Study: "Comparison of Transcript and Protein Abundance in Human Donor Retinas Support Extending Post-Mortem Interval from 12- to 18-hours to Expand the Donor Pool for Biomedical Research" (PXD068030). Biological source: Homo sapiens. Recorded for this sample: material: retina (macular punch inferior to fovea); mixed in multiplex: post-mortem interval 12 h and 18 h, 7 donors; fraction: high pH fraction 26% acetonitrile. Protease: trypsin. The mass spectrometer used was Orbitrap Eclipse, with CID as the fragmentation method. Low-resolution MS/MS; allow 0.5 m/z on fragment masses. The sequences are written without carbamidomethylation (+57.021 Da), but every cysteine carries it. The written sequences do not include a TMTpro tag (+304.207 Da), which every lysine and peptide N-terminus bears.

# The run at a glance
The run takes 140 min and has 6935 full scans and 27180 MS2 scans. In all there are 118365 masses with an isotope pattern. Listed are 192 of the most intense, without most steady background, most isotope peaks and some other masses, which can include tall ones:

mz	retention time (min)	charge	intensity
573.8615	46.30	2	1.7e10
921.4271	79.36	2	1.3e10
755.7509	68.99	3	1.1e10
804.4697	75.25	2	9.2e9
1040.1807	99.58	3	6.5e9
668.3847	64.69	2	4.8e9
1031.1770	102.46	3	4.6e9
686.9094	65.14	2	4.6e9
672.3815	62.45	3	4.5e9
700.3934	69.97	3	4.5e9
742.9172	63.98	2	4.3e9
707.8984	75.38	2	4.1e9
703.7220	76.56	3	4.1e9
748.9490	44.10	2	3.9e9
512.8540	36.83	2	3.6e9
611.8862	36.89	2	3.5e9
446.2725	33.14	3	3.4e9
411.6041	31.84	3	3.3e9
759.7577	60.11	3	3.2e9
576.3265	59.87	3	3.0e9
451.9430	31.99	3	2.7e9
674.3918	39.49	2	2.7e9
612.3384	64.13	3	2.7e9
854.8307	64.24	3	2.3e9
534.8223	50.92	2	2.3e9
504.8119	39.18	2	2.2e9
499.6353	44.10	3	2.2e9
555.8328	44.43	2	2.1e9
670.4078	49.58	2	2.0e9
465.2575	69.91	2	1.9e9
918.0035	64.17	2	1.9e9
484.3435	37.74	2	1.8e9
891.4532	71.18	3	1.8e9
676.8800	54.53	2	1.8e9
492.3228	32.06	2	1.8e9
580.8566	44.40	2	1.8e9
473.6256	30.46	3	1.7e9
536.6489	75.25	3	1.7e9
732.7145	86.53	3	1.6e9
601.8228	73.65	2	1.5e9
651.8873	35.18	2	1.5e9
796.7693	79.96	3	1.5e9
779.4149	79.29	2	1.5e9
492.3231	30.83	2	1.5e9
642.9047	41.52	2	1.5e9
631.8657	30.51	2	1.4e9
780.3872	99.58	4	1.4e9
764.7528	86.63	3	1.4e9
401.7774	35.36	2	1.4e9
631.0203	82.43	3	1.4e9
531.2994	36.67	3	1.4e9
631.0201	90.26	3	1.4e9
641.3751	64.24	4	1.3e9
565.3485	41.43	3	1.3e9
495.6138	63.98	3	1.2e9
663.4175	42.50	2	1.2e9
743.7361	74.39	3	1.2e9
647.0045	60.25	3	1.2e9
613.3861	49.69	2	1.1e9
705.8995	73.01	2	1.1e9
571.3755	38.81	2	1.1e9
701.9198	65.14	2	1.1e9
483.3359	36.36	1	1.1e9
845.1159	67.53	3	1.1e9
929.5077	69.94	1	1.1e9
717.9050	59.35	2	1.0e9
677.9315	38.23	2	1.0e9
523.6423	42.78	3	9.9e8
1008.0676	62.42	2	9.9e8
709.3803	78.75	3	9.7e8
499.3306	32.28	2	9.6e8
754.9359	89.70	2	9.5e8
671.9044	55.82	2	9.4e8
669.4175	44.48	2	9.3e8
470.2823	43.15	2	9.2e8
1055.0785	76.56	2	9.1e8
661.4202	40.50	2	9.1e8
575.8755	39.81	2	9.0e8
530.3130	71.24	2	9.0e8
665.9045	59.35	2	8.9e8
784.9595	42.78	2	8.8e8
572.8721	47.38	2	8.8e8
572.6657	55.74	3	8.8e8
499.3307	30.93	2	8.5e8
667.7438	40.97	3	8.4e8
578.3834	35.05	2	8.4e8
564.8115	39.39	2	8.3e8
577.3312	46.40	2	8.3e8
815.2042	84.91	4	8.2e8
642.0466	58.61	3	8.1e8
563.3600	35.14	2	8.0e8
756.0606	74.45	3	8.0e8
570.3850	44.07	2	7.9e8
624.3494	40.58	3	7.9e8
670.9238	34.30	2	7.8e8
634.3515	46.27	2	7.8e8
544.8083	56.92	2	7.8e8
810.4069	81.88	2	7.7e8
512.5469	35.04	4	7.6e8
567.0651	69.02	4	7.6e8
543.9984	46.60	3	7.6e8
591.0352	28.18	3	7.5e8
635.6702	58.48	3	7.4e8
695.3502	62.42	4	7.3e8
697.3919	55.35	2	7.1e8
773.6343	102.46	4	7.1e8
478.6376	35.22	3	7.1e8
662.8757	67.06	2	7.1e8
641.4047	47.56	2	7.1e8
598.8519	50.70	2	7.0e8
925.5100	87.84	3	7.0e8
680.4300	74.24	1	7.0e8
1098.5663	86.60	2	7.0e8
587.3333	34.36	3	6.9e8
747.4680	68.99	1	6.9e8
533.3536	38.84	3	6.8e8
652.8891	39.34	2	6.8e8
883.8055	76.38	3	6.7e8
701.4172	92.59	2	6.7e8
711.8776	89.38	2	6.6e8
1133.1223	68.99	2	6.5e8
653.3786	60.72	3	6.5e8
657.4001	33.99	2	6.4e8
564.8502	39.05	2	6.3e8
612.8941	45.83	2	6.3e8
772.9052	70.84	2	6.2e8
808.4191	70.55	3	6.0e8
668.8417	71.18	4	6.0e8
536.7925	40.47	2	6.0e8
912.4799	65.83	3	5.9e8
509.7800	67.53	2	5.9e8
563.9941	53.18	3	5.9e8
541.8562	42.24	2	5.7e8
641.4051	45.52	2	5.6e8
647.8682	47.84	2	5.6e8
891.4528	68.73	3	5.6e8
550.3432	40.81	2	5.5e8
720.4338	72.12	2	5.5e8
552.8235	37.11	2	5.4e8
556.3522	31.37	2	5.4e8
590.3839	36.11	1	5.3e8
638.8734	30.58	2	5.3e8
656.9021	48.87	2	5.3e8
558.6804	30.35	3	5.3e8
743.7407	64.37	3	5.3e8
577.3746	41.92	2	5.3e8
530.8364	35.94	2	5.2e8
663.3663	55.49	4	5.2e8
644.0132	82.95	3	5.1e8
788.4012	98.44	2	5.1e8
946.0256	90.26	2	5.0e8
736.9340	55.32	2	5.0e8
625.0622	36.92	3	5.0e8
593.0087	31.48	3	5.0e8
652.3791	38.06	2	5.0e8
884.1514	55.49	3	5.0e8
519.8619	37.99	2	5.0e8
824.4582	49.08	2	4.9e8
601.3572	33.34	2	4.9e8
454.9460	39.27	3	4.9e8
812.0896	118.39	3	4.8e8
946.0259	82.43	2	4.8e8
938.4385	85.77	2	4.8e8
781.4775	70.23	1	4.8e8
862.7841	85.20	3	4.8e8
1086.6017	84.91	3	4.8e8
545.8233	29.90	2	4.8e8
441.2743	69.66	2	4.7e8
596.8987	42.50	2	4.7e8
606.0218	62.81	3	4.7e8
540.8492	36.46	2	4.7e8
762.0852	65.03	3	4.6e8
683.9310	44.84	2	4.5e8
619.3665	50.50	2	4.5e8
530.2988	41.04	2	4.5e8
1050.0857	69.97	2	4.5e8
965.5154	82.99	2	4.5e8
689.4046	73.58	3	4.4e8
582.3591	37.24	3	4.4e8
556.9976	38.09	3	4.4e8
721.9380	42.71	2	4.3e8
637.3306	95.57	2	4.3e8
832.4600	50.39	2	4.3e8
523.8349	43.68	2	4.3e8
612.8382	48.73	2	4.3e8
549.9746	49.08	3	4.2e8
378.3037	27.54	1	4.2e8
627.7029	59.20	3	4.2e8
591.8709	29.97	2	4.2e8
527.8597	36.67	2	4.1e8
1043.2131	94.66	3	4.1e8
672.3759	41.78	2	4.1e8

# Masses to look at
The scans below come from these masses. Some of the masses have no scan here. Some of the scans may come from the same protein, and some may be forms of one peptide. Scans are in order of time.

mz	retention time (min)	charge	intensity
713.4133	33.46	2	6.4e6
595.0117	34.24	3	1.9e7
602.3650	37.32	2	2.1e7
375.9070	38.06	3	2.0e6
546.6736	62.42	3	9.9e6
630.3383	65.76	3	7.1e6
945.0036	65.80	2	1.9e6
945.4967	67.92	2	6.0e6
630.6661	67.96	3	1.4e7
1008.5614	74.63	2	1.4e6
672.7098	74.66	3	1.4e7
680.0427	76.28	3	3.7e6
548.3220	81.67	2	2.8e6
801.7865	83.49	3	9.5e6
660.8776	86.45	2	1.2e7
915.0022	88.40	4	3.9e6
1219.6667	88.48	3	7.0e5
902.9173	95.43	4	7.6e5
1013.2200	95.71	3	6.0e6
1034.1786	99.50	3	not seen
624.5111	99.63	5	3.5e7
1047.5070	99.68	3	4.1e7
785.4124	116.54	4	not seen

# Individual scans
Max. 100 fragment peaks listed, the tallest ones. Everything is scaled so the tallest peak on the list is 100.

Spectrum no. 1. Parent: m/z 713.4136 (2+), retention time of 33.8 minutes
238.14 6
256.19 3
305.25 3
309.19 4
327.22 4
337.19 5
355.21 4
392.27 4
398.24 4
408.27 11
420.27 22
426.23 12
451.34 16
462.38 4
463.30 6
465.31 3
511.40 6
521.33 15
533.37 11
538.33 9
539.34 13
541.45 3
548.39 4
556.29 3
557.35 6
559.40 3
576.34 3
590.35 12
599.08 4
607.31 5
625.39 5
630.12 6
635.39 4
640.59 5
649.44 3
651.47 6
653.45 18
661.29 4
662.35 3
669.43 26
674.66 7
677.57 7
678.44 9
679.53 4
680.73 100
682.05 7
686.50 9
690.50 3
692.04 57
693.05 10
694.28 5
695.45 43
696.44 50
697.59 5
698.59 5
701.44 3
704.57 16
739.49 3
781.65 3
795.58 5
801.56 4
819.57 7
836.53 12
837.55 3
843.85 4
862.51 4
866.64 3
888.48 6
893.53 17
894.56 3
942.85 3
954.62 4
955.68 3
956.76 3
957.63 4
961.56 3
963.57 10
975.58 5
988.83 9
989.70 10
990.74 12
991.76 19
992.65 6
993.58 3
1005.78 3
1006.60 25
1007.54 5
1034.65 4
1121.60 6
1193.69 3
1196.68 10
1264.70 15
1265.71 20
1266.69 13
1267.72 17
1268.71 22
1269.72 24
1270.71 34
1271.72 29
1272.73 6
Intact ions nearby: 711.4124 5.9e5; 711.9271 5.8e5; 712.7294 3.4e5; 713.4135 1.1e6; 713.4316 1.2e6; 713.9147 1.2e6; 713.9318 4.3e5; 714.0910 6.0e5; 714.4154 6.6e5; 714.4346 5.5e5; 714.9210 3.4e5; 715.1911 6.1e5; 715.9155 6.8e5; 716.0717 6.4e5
Best match: DLGPNSSK, 0.99
Assigned peaks:
- 669.43: b4-H2O
- 1006.60: y7
- 420.27: b1
- 893.53: y6
- 704.57: precursor-H2O²⁺
- 451.34: y1
- 521.33: y2-NH3
- 836.53: y5
- 590.35: b3
- 533.37: b2
- 538.33: y2
- 819.57: y5-NH3
- 888.48: b6
- 975.58: b7
- 1007.54: y7+i
- 625.39: y3
- 801.56: b5
- 392.27: a1
- 894.56: y6+i
- 739.49: y4
- 837.55: y5+i

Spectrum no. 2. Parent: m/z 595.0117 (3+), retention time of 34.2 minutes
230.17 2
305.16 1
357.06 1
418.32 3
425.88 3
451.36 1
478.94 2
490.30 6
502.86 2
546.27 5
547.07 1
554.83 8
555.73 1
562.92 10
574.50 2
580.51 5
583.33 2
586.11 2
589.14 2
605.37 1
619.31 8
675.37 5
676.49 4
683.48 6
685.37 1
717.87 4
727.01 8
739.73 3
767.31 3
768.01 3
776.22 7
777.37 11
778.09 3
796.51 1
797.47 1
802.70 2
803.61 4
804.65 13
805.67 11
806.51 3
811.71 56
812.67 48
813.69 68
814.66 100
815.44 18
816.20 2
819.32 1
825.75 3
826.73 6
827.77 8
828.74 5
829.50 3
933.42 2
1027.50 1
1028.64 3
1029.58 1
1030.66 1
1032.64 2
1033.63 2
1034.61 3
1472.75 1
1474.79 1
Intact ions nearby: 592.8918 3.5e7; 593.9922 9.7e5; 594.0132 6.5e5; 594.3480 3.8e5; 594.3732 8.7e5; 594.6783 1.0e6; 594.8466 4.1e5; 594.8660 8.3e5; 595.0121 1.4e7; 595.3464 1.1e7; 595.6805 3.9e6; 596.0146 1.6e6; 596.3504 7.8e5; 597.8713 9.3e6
Best match: LKEEENTVGR, 0.90
Assigned peaks:
- 804.65: y7 or b9²⁺
- 619.31: b5²⁺
- 727.01: b7²⁺
- 554.83: b4²⁺
- 683.48: y9²⁺
- 490.30: b3²⁺
- 675.37: y6
- 546.27: y5
- 418.32: b1
- 425.88: b2²⁺
- 589.14: precursor-H2O³⁺
- 933.42: y8

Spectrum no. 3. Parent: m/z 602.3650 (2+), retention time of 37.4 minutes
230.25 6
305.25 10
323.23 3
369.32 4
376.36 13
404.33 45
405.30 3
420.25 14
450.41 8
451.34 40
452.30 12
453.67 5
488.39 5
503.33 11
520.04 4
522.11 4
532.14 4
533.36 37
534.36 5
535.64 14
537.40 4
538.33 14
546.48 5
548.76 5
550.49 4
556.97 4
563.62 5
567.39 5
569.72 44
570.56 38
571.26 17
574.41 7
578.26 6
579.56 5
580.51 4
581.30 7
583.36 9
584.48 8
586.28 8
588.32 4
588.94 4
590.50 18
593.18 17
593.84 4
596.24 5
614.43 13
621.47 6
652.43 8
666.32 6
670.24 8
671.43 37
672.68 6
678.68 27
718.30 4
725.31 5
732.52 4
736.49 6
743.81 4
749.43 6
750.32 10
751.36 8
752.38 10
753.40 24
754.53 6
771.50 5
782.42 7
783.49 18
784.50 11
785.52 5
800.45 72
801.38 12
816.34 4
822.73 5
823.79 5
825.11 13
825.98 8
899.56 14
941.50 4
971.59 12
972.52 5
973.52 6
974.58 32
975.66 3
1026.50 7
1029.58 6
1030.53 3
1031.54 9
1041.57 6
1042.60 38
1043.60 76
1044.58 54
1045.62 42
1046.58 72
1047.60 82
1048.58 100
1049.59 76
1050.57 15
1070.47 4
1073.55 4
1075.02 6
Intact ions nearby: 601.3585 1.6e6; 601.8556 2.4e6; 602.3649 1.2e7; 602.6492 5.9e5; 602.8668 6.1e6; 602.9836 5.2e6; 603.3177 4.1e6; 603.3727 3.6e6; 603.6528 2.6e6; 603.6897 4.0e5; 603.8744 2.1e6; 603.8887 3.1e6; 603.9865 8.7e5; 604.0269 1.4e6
Best match: unidentified

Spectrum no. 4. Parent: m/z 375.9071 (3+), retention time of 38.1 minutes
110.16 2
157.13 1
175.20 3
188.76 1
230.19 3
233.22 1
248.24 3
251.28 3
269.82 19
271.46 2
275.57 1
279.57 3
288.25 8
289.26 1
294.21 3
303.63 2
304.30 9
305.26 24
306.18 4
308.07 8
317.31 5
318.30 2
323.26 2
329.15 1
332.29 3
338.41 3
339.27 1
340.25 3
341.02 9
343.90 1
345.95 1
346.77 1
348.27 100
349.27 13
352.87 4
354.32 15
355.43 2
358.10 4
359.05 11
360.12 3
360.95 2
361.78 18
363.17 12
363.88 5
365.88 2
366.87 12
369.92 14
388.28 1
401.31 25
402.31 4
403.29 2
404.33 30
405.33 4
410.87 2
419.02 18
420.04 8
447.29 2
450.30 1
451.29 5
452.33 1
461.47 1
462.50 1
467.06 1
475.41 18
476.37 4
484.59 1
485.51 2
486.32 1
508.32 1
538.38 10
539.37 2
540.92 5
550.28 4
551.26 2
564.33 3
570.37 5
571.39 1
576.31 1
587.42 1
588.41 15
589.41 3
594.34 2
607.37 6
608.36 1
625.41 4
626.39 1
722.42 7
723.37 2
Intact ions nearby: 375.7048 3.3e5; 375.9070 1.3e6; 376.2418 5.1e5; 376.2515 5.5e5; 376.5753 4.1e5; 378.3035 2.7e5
Best match: VPSHLLR, 0.99
Assigned peaks:
- 404.33: b1
- 401.31: y3
- 269.82: y4²⁺
- 361.78: y6²⁺
- 354.32: b4-H2O²⁺
- 588.41: b3
- 369.92: precursor-H2O³⁺
- 363.17: b4²⁺
- 538.38: y4
- 304.30: y5-H2O²⁺
- 288.25: y2
- 722.42: y6
- 570.37: b3-H2O
- 402.31: y3+i
- 405.33: b1+i
- 625.41: y5
- 175.20: y1
- 589.41: b3+i
- 723.37: y6+i
- 110.16: imm. H
- 539.37: y4+i
- 626.39: y5+i
- 571.39: b3-H2O+i

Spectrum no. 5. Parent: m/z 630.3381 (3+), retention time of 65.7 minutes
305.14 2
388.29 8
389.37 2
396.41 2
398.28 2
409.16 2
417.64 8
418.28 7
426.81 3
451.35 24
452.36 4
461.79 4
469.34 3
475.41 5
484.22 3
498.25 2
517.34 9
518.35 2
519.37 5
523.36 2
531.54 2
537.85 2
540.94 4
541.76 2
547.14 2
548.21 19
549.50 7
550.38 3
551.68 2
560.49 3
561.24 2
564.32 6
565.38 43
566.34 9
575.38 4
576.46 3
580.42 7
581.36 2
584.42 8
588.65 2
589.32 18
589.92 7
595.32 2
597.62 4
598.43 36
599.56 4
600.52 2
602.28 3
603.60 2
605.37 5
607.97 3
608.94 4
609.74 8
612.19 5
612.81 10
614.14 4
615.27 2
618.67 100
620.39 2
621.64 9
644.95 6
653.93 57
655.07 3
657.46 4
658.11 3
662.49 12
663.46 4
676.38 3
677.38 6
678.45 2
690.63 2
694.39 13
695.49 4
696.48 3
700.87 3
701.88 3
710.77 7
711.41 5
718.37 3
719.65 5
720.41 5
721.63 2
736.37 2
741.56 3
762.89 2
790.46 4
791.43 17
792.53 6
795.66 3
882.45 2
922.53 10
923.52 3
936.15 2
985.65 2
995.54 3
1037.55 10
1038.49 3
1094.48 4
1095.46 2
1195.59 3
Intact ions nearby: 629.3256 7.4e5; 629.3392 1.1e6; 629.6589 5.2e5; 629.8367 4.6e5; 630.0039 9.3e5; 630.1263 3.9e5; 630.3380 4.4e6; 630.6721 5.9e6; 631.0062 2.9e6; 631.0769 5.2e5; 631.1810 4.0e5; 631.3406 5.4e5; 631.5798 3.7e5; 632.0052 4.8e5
Best match: LMIEMDGTENK, 0.99
Assigned peaks:
- 653.93: b9-H2O²⁺
- 565.38: y2
- 598.43: b8²⁺
- 451.35: y1
- 548.21: b7²⁺ or y2-NH3
- 589.32: b8-H2O²⁺
- 791.43: b4
- 694.39: y3
- 662.49: b3
- 1037.55: b6
- 922.53: b5
- 566.34: y2+i
- 418.28: b1
- 677.38: y3-NH3
- 792.53: b4+i
- 695.49: y3+i
- 1094.48: b7
- 452.36: y1+i
- 663.46: b3+i
- 923.52: b5+i
- 1195.59: b8
- 1038.49: b6+i
- 426.81: y5²⁺
- 676.38: y3-H2O
- 678.45: y3-NH3+i
- 1095.46: b7+i

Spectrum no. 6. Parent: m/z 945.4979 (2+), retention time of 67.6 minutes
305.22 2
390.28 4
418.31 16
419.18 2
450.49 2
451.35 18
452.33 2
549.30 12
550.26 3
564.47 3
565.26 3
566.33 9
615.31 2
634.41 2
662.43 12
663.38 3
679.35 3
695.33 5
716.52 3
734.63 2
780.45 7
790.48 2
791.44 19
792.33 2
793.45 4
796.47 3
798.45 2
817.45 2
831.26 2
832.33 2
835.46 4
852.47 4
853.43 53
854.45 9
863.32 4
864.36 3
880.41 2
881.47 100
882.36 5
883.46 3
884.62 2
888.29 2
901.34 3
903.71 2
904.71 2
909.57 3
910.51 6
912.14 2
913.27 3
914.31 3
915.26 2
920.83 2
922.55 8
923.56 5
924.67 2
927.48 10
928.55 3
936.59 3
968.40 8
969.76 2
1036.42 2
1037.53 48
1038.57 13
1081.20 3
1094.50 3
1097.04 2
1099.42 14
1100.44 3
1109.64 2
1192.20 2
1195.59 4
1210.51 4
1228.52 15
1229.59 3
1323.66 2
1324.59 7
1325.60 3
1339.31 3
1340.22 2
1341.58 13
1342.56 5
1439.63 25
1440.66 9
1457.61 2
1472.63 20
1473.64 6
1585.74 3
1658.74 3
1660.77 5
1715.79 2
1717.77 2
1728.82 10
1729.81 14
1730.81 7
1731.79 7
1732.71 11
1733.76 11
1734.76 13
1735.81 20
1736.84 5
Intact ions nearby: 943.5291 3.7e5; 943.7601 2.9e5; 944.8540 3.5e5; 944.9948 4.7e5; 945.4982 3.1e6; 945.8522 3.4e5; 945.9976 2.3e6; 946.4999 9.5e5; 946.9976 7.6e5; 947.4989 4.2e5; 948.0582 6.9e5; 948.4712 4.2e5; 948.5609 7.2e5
Compared with scan 5, this peptide measures about 0.99 Da heavier. Shared peaks include that scan's b1, b3, b4, b5, b6, b7, b8 and y1.
Best match: LMIEMDGTEN(+0.98)K, 0.99
Assigned peaks:
- 853.43: y5
- 1037.53: b6
- 1439.63: b10
- 1472.63: y10
- 791.44: b4
- 451.35: y1
- 418.31: b1
- 1228.52: y8
- 1099.42: y7
- 1038.57: b6+i
- 1341.58: y9
- 549.30: b2
- 662.43: b3
- 1440.66: b10+i
- 854.45: y5+i
- 566.33: y2
- 968.40: y6
- 922.55: b5
- 1473.64: y10+i
- 1342.56: y9+i
- 923.56: b5+i
- 695.33: y3
- 390.28: a1
- 1195.59: b8
- 1210.51: y8-H2O
- 835.46: y5-H2O
- 796.47: y4
- 1229.59: y8+i
- 1100.44: y7+i
- 936.59: precursor-H2O²⁺
- 1094.50: b7
- 663.38: b3+i
- 792.33: b4+i
- 452.33: y1+i
- 634.41: a3
- 419.18: b1+i

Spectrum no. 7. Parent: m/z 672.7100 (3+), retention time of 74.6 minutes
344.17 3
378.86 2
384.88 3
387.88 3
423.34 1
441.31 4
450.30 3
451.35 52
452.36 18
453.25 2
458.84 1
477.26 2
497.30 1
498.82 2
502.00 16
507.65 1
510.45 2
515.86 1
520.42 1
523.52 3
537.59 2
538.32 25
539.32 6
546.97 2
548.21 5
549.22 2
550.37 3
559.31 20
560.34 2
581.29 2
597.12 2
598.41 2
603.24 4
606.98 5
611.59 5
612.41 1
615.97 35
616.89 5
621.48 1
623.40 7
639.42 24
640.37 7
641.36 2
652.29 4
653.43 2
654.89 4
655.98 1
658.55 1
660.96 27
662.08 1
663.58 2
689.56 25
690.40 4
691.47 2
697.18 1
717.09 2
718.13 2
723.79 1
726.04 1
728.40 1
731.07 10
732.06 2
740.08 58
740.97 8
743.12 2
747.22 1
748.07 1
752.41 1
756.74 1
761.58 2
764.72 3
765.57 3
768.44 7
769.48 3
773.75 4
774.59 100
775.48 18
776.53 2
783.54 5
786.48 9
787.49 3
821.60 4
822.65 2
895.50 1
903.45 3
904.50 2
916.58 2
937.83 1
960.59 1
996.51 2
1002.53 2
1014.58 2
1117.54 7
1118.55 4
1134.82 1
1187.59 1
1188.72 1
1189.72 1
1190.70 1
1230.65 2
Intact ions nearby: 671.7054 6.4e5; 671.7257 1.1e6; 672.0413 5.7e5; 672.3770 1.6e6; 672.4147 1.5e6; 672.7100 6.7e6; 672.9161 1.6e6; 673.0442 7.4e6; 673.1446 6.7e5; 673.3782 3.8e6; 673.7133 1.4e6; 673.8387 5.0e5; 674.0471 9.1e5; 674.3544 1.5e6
Best match: GN(+0.98)PTVEVDLFTSK, 0.95
Assigned peaks:
- 774.59: b12-H2O²⁺ or b5
- 740.08: b11²⁺
- 451.35: y1
- 615.97: b9²⁺
- 538.32: y2
- 689.56: b10²⁺
- 639.42: y3
- 559.31: b8²⁺
- 502.00: b7²⁺
- 731.07: b11-H2O²⁺
- 786.48: y4
- 640.37: y3+i
- 1117.54: b8
- 768.44: y4-H2O
- 539.32: y2+i
- 783.54: b12²⁺
- 606.98: b9-H2O²⁺
- 1118.55: b8+i
- 450.30: y5²⁺
- 903.45: b6
- 787.49: y4+i
- 550.37: b8-H2O²⁺
- 1230.65: b9
- 904.50: b6+i

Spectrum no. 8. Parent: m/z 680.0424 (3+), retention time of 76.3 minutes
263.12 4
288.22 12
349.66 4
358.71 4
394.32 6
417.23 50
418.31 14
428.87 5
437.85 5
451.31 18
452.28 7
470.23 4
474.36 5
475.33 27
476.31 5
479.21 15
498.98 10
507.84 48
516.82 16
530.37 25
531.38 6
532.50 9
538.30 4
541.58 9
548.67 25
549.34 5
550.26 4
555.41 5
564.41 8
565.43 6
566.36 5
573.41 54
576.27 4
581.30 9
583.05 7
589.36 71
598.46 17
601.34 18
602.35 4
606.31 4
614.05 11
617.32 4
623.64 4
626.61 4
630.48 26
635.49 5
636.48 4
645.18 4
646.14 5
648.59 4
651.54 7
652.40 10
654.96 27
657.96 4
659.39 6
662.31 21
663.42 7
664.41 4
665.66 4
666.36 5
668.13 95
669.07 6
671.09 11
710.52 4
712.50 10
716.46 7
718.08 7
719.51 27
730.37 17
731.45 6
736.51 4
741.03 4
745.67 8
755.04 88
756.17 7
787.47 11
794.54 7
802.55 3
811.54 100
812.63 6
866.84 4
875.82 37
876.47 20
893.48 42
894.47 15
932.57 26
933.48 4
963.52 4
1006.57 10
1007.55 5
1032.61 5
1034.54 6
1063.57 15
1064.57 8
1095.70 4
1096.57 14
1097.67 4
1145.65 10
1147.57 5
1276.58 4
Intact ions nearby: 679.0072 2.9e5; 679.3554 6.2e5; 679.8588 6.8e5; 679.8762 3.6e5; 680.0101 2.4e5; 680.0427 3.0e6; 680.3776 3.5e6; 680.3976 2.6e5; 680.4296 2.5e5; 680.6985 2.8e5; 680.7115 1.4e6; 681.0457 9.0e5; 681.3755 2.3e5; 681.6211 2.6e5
Best match: AVPSGASTGIYEALELR, 0.99
Assigned peaks:
- 811.54: b14²⁺
- 755.04: b13²⁺
- 573.41: b10²⁺
- 417.23: y3
- 507.84: b9-H2O²⁺
- 893.48: y7
- 875.82: b15²⁺
- 475.33: b2
- 719.51: b12²⁺
- 654.96: b11²⁺
- 932.57: b16²⁺
- 530.37: y4
- 662.31: y12²⁺
- 601.34: y5
- 730.37: y6
- 516.82: b9²⁺
- 479.21: b8-H2O²⁺
- 1063.57: y9
- 894.47: y7+i
- 418.31: y3+i
- 288.22: y2
- 787.47: b6
- 1145.65: b10
- 1006.57: y8
- 532.50: y9²⁺
- 1064.57: y9+i
- 716.46: b5
- 659.39: b4
- 531.38: y4+i
- 731.45: y6+i
- 476.31: b2+i
- 1032.61: b9
- 1007.55: y8+i
- 602.35: y5+i

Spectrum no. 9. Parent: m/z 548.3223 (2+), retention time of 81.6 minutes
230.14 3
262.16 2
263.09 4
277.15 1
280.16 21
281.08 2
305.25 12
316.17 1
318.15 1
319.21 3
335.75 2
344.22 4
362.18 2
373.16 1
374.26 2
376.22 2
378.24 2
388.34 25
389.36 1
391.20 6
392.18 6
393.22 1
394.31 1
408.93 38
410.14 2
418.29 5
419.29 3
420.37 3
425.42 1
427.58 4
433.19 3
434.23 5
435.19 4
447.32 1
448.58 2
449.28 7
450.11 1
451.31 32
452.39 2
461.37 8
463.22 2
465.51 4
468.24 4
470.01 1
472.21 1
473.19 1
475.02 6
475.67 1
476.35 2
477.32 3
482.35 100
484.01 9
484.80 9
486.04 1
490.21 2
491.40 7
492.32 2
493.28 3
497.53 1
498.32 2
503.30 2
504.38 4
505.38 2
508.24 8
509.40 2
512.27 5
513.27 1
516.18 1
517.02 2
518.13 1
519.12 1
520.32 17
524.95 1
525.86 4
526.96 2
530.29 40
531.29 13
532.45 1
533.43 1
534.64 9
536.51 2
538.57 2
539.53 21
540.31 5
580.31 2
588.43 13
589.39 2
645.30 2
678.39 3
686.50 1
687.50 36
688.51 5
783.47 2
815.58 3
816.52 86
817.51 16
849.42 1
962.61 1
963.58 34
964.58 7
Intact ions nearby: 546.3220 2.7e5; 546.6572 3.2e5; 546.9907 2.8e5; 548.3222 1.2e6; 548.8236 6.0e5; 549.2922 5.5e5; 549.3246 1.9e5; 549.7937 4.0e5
Best match: LGLVEFN, 0.99
Assigned peaks:
- 816.52: b5
- 687.50: b4
- 963.58: b6
- 539.53: precursor-H2O²⁺
- 280.16: y2
- 817.51: b5+i
- 588.43: b3
- 508.24: y4
- 964.58: b6+i
- 391.20: y3-H2O
- 418.29: b1
- 688.51: b4+i
- 263.09: y2-NH3
- 678.39: y6
- 509.40: y4+i
- 589.39: b3+i

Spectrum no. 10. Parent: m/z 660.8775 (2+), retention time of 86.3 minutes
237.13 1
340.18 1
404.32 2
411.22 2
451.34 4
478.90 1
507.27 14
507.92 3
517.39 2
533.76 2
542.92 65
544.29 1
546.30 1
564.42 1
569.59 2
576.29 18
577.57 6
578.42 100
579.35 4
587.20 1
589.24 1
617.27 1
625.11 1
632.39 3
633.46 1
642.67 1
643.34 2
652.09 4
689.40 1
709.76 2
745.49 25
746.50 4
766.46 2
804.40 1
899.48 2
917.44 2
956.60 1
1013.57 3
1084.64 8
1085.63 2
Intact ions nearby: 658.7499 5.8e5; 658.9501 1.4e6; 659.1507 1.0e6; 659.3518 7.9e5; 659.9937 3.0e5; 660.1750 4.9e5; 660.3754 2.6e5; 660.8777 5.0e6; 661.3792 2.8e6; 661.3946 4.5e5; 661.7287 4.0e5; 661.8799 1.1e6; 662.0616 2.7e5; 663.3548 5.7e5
Best match: VIDLPGGGAAF, 0.99
Assigned peaks:
- 745.49: b4
- 576.29: y7
- 1084.64: b9
- 652.09: precursor-H2O²⁺
- 746.50: b4+i
- 1013.57: b8
- 632.39: b3
- 917.44: y10
- 1085.63: b9+i
- 237.13: y2
- 956.60: b7
- 633.46: b3+i

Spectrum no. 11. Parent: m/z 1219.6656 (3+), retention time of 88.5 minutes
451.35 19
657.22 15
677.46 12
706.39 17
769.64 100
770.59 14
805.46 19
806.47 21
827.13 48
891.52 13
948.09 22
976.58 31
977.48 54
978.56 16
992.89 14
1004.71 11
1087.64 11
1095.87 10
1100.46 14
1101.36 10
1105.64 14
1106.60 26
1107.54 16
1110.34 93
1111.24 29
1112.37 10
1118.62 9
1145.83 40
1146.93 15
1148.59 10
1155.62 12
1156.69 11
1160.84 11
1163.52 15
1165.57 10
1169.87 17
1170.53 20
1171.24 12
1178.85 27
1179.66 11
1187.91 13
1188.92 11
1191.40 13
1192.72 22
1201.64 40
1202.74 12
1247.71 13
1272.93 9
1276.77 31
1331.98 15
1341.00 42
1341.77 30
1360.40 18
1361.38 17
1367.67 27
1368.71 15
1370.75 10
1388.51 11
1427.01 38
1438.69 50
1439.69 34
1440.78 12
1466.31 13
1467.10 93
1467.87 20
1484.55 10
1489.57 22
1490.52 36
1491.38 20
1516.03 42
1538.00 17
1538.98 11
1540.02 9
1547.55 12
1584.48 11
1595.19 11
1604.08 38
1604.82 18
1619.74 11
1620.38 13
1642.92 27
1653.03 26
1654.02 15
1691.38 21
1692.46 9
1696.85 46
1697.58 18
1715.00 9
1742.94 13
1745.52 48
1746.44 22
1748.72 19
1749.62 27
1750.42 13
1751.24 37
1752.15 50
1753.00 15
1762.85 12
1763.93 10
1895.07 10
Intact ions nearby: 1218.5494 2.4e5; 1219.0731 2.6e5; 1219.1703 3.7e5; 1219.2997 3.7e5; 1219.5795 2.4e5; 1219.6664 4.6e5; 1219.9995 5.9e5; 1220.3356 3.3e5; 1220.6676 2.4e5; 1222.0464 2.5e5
Best match: DATNVGDEGGFAPNILEN(+0.98)KEGLELLK, 0.99
Assigned peaks:
- 769.64: y8²⁺
- 1110.34: y14²⁺
- 977.48: b7
- 1438.69: b12
- 827.13: y9²⁺
- 1341.00: y19²⁺
- 1145.83: y15²⁺
- 1604.08: b25²⁺
- 1427.01: y21²⁺
- 1490.52: b23²⁺
- 1439.69: b12+i
- 976.58: y6
- 1367.67: b11
- 1653.03: y9
- 1106.60: b8
- 948.09: y11²⁺
- 806.47: y4
- 805.46: b5
- 451.35: y1
- 1538.00: y8
- 706.39: b4
- 978.56: b7+i
- 1107.54: b8+i
- 1163.52: b9
- 1368.71: b11+i
- 1654.02: y9+i
- 1105.64: y7
- 1247.71: y17²⁺
- 1547.55: b24²⁺
- 1762.85: b15
- 677.46: y3
- 1087.64: y7-H2O
- 1619.74: y25²⁺
- 1004.71: y12²⁺
- 1538.98: y8+i
- 1895.07: y11
- 1763.93: b15+i

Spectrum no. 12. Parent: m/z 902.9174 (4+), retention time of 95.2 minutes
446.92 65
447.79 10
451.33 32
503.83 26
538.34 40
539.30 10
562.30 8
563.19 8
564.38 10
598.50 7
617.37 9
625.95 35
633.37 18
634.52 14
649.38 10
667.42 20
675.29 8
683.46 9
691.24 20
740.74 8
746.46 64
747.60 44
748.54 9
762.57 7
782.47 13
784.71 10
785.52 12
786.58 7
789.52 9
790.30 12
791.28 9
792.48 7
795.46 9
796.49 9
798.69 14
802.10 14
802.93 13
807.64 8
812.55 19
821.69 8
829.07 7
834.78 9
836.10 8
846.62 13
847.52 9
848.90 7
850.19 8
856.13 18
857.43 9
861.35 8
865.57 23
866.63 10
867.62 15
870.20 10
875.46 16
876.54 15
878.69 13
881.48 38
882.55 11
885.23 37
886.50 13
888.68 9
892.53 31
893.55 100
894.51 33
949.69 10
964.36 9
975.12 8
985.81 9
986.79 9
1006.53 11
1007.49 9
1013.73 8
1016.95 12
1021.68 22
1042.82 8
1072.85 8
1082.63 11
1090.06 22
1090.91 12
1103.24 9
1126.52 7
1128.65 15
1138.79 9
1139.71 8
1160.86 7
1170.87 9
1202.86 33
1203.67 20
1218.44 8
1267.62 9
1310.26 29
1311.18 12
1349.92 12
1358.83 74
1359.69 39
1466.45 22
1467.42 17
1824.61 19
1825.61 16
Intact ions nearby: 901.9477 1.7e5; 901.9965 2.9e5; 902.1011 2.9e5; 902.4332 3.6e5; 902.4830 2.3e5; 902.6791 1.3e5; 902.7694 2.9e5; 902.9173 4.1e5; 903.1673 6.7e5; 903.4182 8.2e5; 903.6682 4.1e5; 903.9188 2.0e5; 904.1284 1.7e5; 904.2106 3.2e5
Best match: AWALFPPSDDYDDTDDDDPFNPQESK, 0.99
Assigned peaks:
- 893.55: b5
- 1358.83: y21²⁺
- 446.92: y5²⁺
- 746.46: b4
- 538.34: y2
- 625.95: y8²⁺
- 894.51: b5+i
- 451.33: y1
- 892.53: y5
- 1310.26: y20²⁺
- 503.83: y6²⁺
- 865.57: a5
- 1021.68: y15²⁺
- 667.42: y3
- 856.13: y12²⁺
- 633.37: b3
- 875.46: y5-NH3 or b5-H2O
- 1006.53: y6
- 649.38: y3-H2O
- 539.30: y2+i
- 795.46: y4
- 1103.24: y16²⁺
- 683.46: y9²⁺
- 562.30: b2
- 740.74: y10²⁺
- 1160.86: y17²⁺

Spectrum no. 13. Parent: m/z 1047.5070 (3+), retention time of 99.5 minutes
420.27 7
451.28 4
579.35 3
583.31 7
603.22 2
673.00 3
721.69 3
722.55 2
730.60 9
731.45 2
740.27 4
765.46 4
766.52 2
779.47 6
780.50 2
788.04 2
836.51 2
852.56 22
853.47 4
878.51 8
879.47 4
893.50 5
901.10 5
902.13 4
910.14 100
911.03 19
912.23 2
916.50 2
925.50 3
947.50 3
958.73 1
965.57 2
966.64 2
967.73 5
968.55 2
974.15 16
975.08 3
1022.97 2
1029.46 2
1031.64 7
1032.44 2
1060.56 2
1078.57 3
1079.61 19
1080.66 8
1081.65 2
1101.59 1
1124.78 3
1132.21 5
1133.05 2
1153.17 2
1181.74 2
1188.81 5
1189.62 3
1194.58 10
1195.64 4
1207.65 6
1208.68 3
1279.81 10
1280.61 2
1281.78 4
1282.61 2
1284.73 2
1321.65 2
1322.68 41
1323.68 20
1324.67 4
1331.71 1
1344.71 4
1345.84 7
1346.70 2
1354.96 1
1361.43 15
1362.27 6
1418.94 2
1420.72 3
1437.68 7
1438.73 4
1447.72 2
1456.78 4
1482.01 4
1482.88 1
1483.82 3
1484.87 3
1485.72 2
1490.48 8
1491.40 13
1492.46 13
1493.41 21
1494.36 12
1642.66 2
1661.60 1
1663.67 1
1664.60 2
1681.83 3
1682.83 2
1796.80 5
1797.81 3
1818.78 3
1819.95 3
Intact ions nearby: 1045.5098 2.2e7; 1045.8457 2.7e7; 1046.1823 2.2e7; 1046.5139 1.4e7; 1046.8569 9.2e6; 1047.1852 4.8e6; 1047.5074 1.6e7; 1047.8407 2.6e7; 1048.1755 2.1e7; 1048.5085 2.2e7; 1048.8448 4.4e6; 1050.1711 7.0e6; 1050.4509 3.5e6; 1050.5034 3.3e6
Best match: no confident match

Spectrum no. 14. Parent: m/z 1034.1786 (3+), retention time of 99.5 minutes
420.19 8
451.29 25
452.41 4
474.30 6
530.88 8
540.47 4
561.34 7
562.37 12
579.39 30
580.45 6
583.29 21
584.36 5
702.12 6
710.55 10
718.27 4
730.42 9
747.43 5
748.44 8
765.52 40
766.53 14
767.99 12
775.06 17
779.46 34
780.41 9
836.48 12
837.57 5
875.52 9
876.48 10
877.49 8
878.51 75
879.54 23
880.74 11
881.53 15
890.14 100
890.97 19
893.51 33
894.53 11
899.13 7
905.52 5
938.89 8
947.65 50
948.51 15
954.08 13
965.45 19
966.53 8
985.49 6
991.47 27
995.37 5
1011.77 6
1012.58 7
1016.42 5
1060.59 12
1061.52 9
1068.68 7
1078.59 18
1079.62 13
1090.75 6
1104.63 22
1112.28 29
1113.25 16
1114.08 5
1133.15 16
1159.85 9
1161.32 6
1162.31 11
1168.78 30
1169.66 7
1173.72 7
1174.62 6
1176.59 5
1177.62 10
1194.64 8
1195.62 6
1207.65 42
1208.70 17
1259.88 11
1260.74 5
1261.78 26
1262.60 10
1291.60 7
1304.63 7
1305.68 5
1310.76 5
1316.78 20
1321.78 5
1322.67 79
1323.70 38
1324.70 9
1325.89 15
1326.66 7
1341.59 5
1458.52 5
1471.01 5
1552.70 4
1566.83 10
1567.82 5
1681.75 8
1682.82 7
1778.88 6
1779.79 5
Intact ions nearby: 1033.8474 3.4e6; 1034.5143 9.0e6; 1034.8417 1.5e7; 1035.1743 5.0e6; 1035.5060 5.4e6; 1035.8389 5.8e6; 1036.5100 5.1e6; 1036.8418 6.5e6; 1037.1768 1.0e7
Best match: DYPVVSIEDPFDQD(-18.01)DWGAWQK, 0.75; DYPVVSIEDPFD(-18.01)QDDWGAWQK, 0.10; DYPVVSIEDPFDQDD(-18.01)WGAWQK, 0.05
Assigned peaks, assuming the first:
- 890.14: y12²⁺
- 1322.67: b9
- 878.51: b5
- 947.65: y13²⁺
- 1207.65: b8
- 765.52: y3
- 1323.70: b9+i
- 779.46: b4
- 893.51: y5
- 1168.78: b18²⁺
- 579.39: y2
- 1112.28: y16²⁺
- 1261.78: b19²⁺
- 451.29: y1
- 879.54: b5+i
- 1104.63: b16²⁺
- 583.29: b2
- 1316.78: b20-H2O²⁺
- 965.45: b6
- 1078.59: b7
- 1208.70: b8+i
- 775.06: b11-H2O²⁺
- 1133.15: b17²⁺
- 1325.89: b20²⁺
- 766.53: y3+i
- 954.08: b14²⁺
- 1079.62: y6
- 1060.59: b7-H2O
- 562.37: y2-NH3
- 767.99: y10²⁺
- 836.48: y4
- 894.53: y5+i
- 1259.88: y19²⁺
- 1566.83: b11
- 1177.62: y7-NH3
- 876.48: y5-NH3
- 710.55: b10²⁺ or y9²⁺
- 875.52: y5-H2O
- 1061.52: b7-H2O+i
- 780.41: b4+i
- 420.19: b1
- 748.44: y3-NH3
- 966.53: b6+i
- 1194.64: y7
- 561.34: y2-H2O
- 1291.60: y8
- 1304.63: b9-H2O
- 1068.68: y15²⁺
- 1778.88: y12
- 580.45: y2+i
- 1195.62: y7+i
- 1567.82: b11+i
- 837.57: y4+i
- 1305.68: b9-H2O+i
- 1779.79: y12+i
- 747.43: y3-H2O
- 1176.59: y7-H2O
- 584.36: b2+i
- 905.52: b13²⁺
- 452.41: y1+i

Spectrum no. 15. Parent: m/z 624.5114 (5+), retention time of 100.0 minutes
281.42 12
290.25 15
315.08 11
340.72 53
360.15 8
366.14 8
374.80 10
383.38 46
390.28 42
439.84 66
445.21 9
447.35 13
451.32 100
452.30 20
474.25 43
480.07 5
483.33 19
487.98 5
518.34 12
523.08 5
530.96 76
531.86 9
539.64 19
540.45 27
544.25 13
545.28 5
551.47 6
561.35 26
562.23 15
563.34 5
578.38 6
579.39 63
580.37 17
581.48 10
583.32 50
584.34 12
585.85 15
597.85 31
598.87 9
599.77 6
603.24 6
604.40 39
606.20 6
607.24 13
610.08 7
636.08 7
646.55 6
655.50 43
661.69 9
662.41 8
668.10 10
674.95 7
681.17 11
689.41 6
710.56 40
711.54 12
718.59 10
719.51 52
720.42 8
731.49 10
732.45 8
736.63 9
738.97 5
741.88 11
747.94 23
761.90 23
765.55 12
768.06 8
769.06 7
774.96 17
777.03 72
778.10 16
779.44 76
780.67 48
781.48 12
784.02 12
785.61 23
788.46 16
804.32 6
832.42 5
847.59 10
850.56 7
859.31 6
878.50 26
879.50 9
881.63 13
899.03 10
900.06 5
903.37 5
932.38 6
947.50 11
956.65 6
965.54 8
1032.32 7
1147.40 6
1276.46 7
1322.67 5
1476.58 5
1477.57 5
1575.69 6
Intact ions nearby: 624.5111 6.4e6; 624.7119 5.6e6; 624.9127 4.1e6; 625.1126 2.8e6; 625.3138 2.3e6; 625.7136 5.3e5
Best match: DYPVVSIEDPFDQDDWGAWQK, 0.99
Assigned peaks:
- 451.32: y1
- 779.44: b4
- 777.03: y10²⁺
- 439.84: b5²⁺
- 579.39: y2
- 340.72: b3²⁺
- 719.51: y9²⁺
- 583.32: b2
- 383.38: y3²⁺
- 655.50: y8²⁺
- 390.28: b4²⁺
- 710.56: b10²⁺
- 597.85: y7²⁺
- 540.45: y6²⁺
- 878.50: b5
- 561.35: y2-H2O
- 452.30: y1+i
- 774.96: b11-H2O²⁺
- 580.37: y2+i
- 290.25: y2²⁺
- 447.35: y5²⁺
- 765.55: y3
- 584.34: b2+i
- 784.02: b11²⁺
- 947.50: b6-H2O or y13-H2O²⁺
- 899.03: y12²⁺
- 879.50: b5+i
- 965.54: b6
- 768.06: y10-H2O²⁺
- 662.41: b3-H2O
- 956.65: y13²⁺
- 832.42: b12-H2O²⁺
- 1322.67: b9

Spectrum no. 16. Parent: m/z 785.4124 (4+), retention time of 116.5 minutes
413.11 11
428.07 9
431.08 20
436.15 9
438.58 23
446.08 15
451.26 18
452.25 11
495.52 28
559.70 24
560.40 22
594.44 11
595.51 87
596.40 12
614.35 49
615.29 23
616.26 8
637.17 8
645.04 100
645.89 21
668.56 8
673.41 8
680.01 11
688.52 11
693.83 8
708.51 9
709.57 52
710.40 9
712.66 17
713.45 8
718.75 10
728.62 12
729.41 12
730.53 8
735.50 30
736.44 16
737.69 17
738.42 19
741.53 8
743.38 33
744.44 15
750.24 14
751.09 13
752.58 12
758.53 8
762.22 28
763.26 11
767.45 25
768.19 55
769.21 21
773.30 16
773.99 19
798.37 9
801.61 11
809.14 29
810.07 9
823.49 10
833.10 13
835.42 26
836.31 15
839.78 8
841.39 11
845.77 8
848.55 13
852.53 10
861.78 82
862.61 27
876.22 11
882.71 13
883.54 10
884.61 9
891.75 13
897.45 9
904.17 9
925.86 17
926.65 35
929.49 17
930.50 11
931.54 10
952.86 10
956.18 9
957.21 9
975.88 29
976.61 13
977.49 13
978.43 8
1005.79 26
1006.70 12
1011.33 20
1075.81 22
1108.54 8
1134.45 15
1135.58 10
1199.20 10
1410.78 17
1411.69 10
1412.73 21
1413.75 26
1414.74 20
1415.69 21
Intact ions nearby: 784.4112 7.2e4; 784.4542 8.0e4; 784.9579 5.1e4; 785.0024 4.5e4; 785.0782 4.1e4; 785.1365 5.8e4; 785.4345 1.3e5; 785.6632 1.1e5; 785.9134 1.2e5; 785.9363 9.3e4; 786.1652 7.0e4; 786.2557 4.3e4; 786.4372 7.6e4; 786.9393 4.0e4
Best match: TQAAEALEAVEGAAFFVSLDAEPAGLTR, 0.99
Assigned peaks:
- 645.04: b10²⁺
- 595.51: b9²⁺
- 861.78: y17²⁺
- 709.57: b11²⁺
- 614.35: y6
- 743.38: y7
- 809.14: b14²⁺
- 762.22: y14²⁺
- 1005.79: b17²⁺
- 615.29: y6+i
- 1075.81: y21²⁺
- 1011.33: y20²⁺
- 929.49: y9
- 446.08: y4
- 744.44: y7+i
- 882.71: b15²⁺
- 833.10: y16²⁺
- 930.50: y9+i
- 956.18: b16²⁺

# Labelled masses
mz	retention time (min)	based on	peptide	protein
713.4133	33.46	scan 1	DLGPNSSK	CAPN1
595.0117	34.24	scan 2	LKEEENTVGR	FN3K
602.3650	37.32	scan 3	unknown	-
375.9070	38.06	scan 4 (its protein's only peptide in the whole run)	VPSHLLR	ADARB1 (rests on one peptide)
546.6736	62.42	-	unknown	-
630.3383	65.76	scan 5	LMIEMDGTENK	ENO1
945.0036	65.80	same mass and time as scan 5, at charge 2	LMIEMDGTENK	ENO1
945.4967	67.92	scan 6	LMIEMDGTEN(+0.98)K	ENO1
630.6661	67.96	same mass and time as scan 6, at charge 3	LMIEMDGTEN(+0.98)K	ENO1
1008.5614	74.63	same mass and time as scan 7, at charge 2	GN(+0.98)PTVEVDLFTSK	ENO1
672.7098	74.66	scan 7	GN(+0.98)PTVEVDLFTSK	ENO1
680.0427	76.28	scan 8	AVPSGASTGIYEALELR	ENO1 (or a close relative)
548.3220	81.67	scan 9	LGLVEFN	CAPN1
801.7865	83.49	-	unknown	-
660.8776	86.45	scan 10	VIDLPGGGAAF	FN3K
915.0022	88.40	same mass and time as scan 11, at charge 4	DATNVGDEGGFAPNILEN(+0.98)KEGLELLK	ENO1
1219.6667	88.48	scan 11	DATNVGDEGGFAPNILEN(+0.98)KEGLELLK	ENO1
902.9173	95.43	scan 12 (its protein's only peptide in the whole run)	AWALFPPSDDYDDTDDDDPFNPQESK	TTYH1 (rests on one peptide)
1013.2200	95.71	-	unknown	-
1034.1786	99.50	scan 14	DYPVVSIEDPFDQD(-18.01)DWGAWQK (site uncertain)	ENO1
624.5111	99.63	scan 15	DYPVVSIEDPFDQDDWGAWQK	ENO1
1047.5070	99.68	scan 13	unknown	-
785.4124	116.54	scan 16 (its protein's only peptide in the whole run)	TQAAEALEAVEGAAFFVSLDAEPAGLTR	CPT1C (rests on one peptide)

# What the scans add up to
- Scans 1 and 9: 2 peptides of Calpain-1 catalytic subunit (CAPN1, P07384). These scans cover residues 72-79 and 605-611 of its 714 residues.
- Scans 2 and 10: 2 peptides of Fructosamine-3-kinase (FN3K, Q9H479). These scans cover residues 76-86 and 121-130 of its 309 residues.
- Scans 5, 6, 7, 8, 11, 14 and 15: 5 peptides of Alpha-enolase (ENO1, P06733). These scans cover residues 16-28, 34-50, 93-103, 203-228 and 286-306 of its 434 residues. 1 of the peptides could also come from a close relative.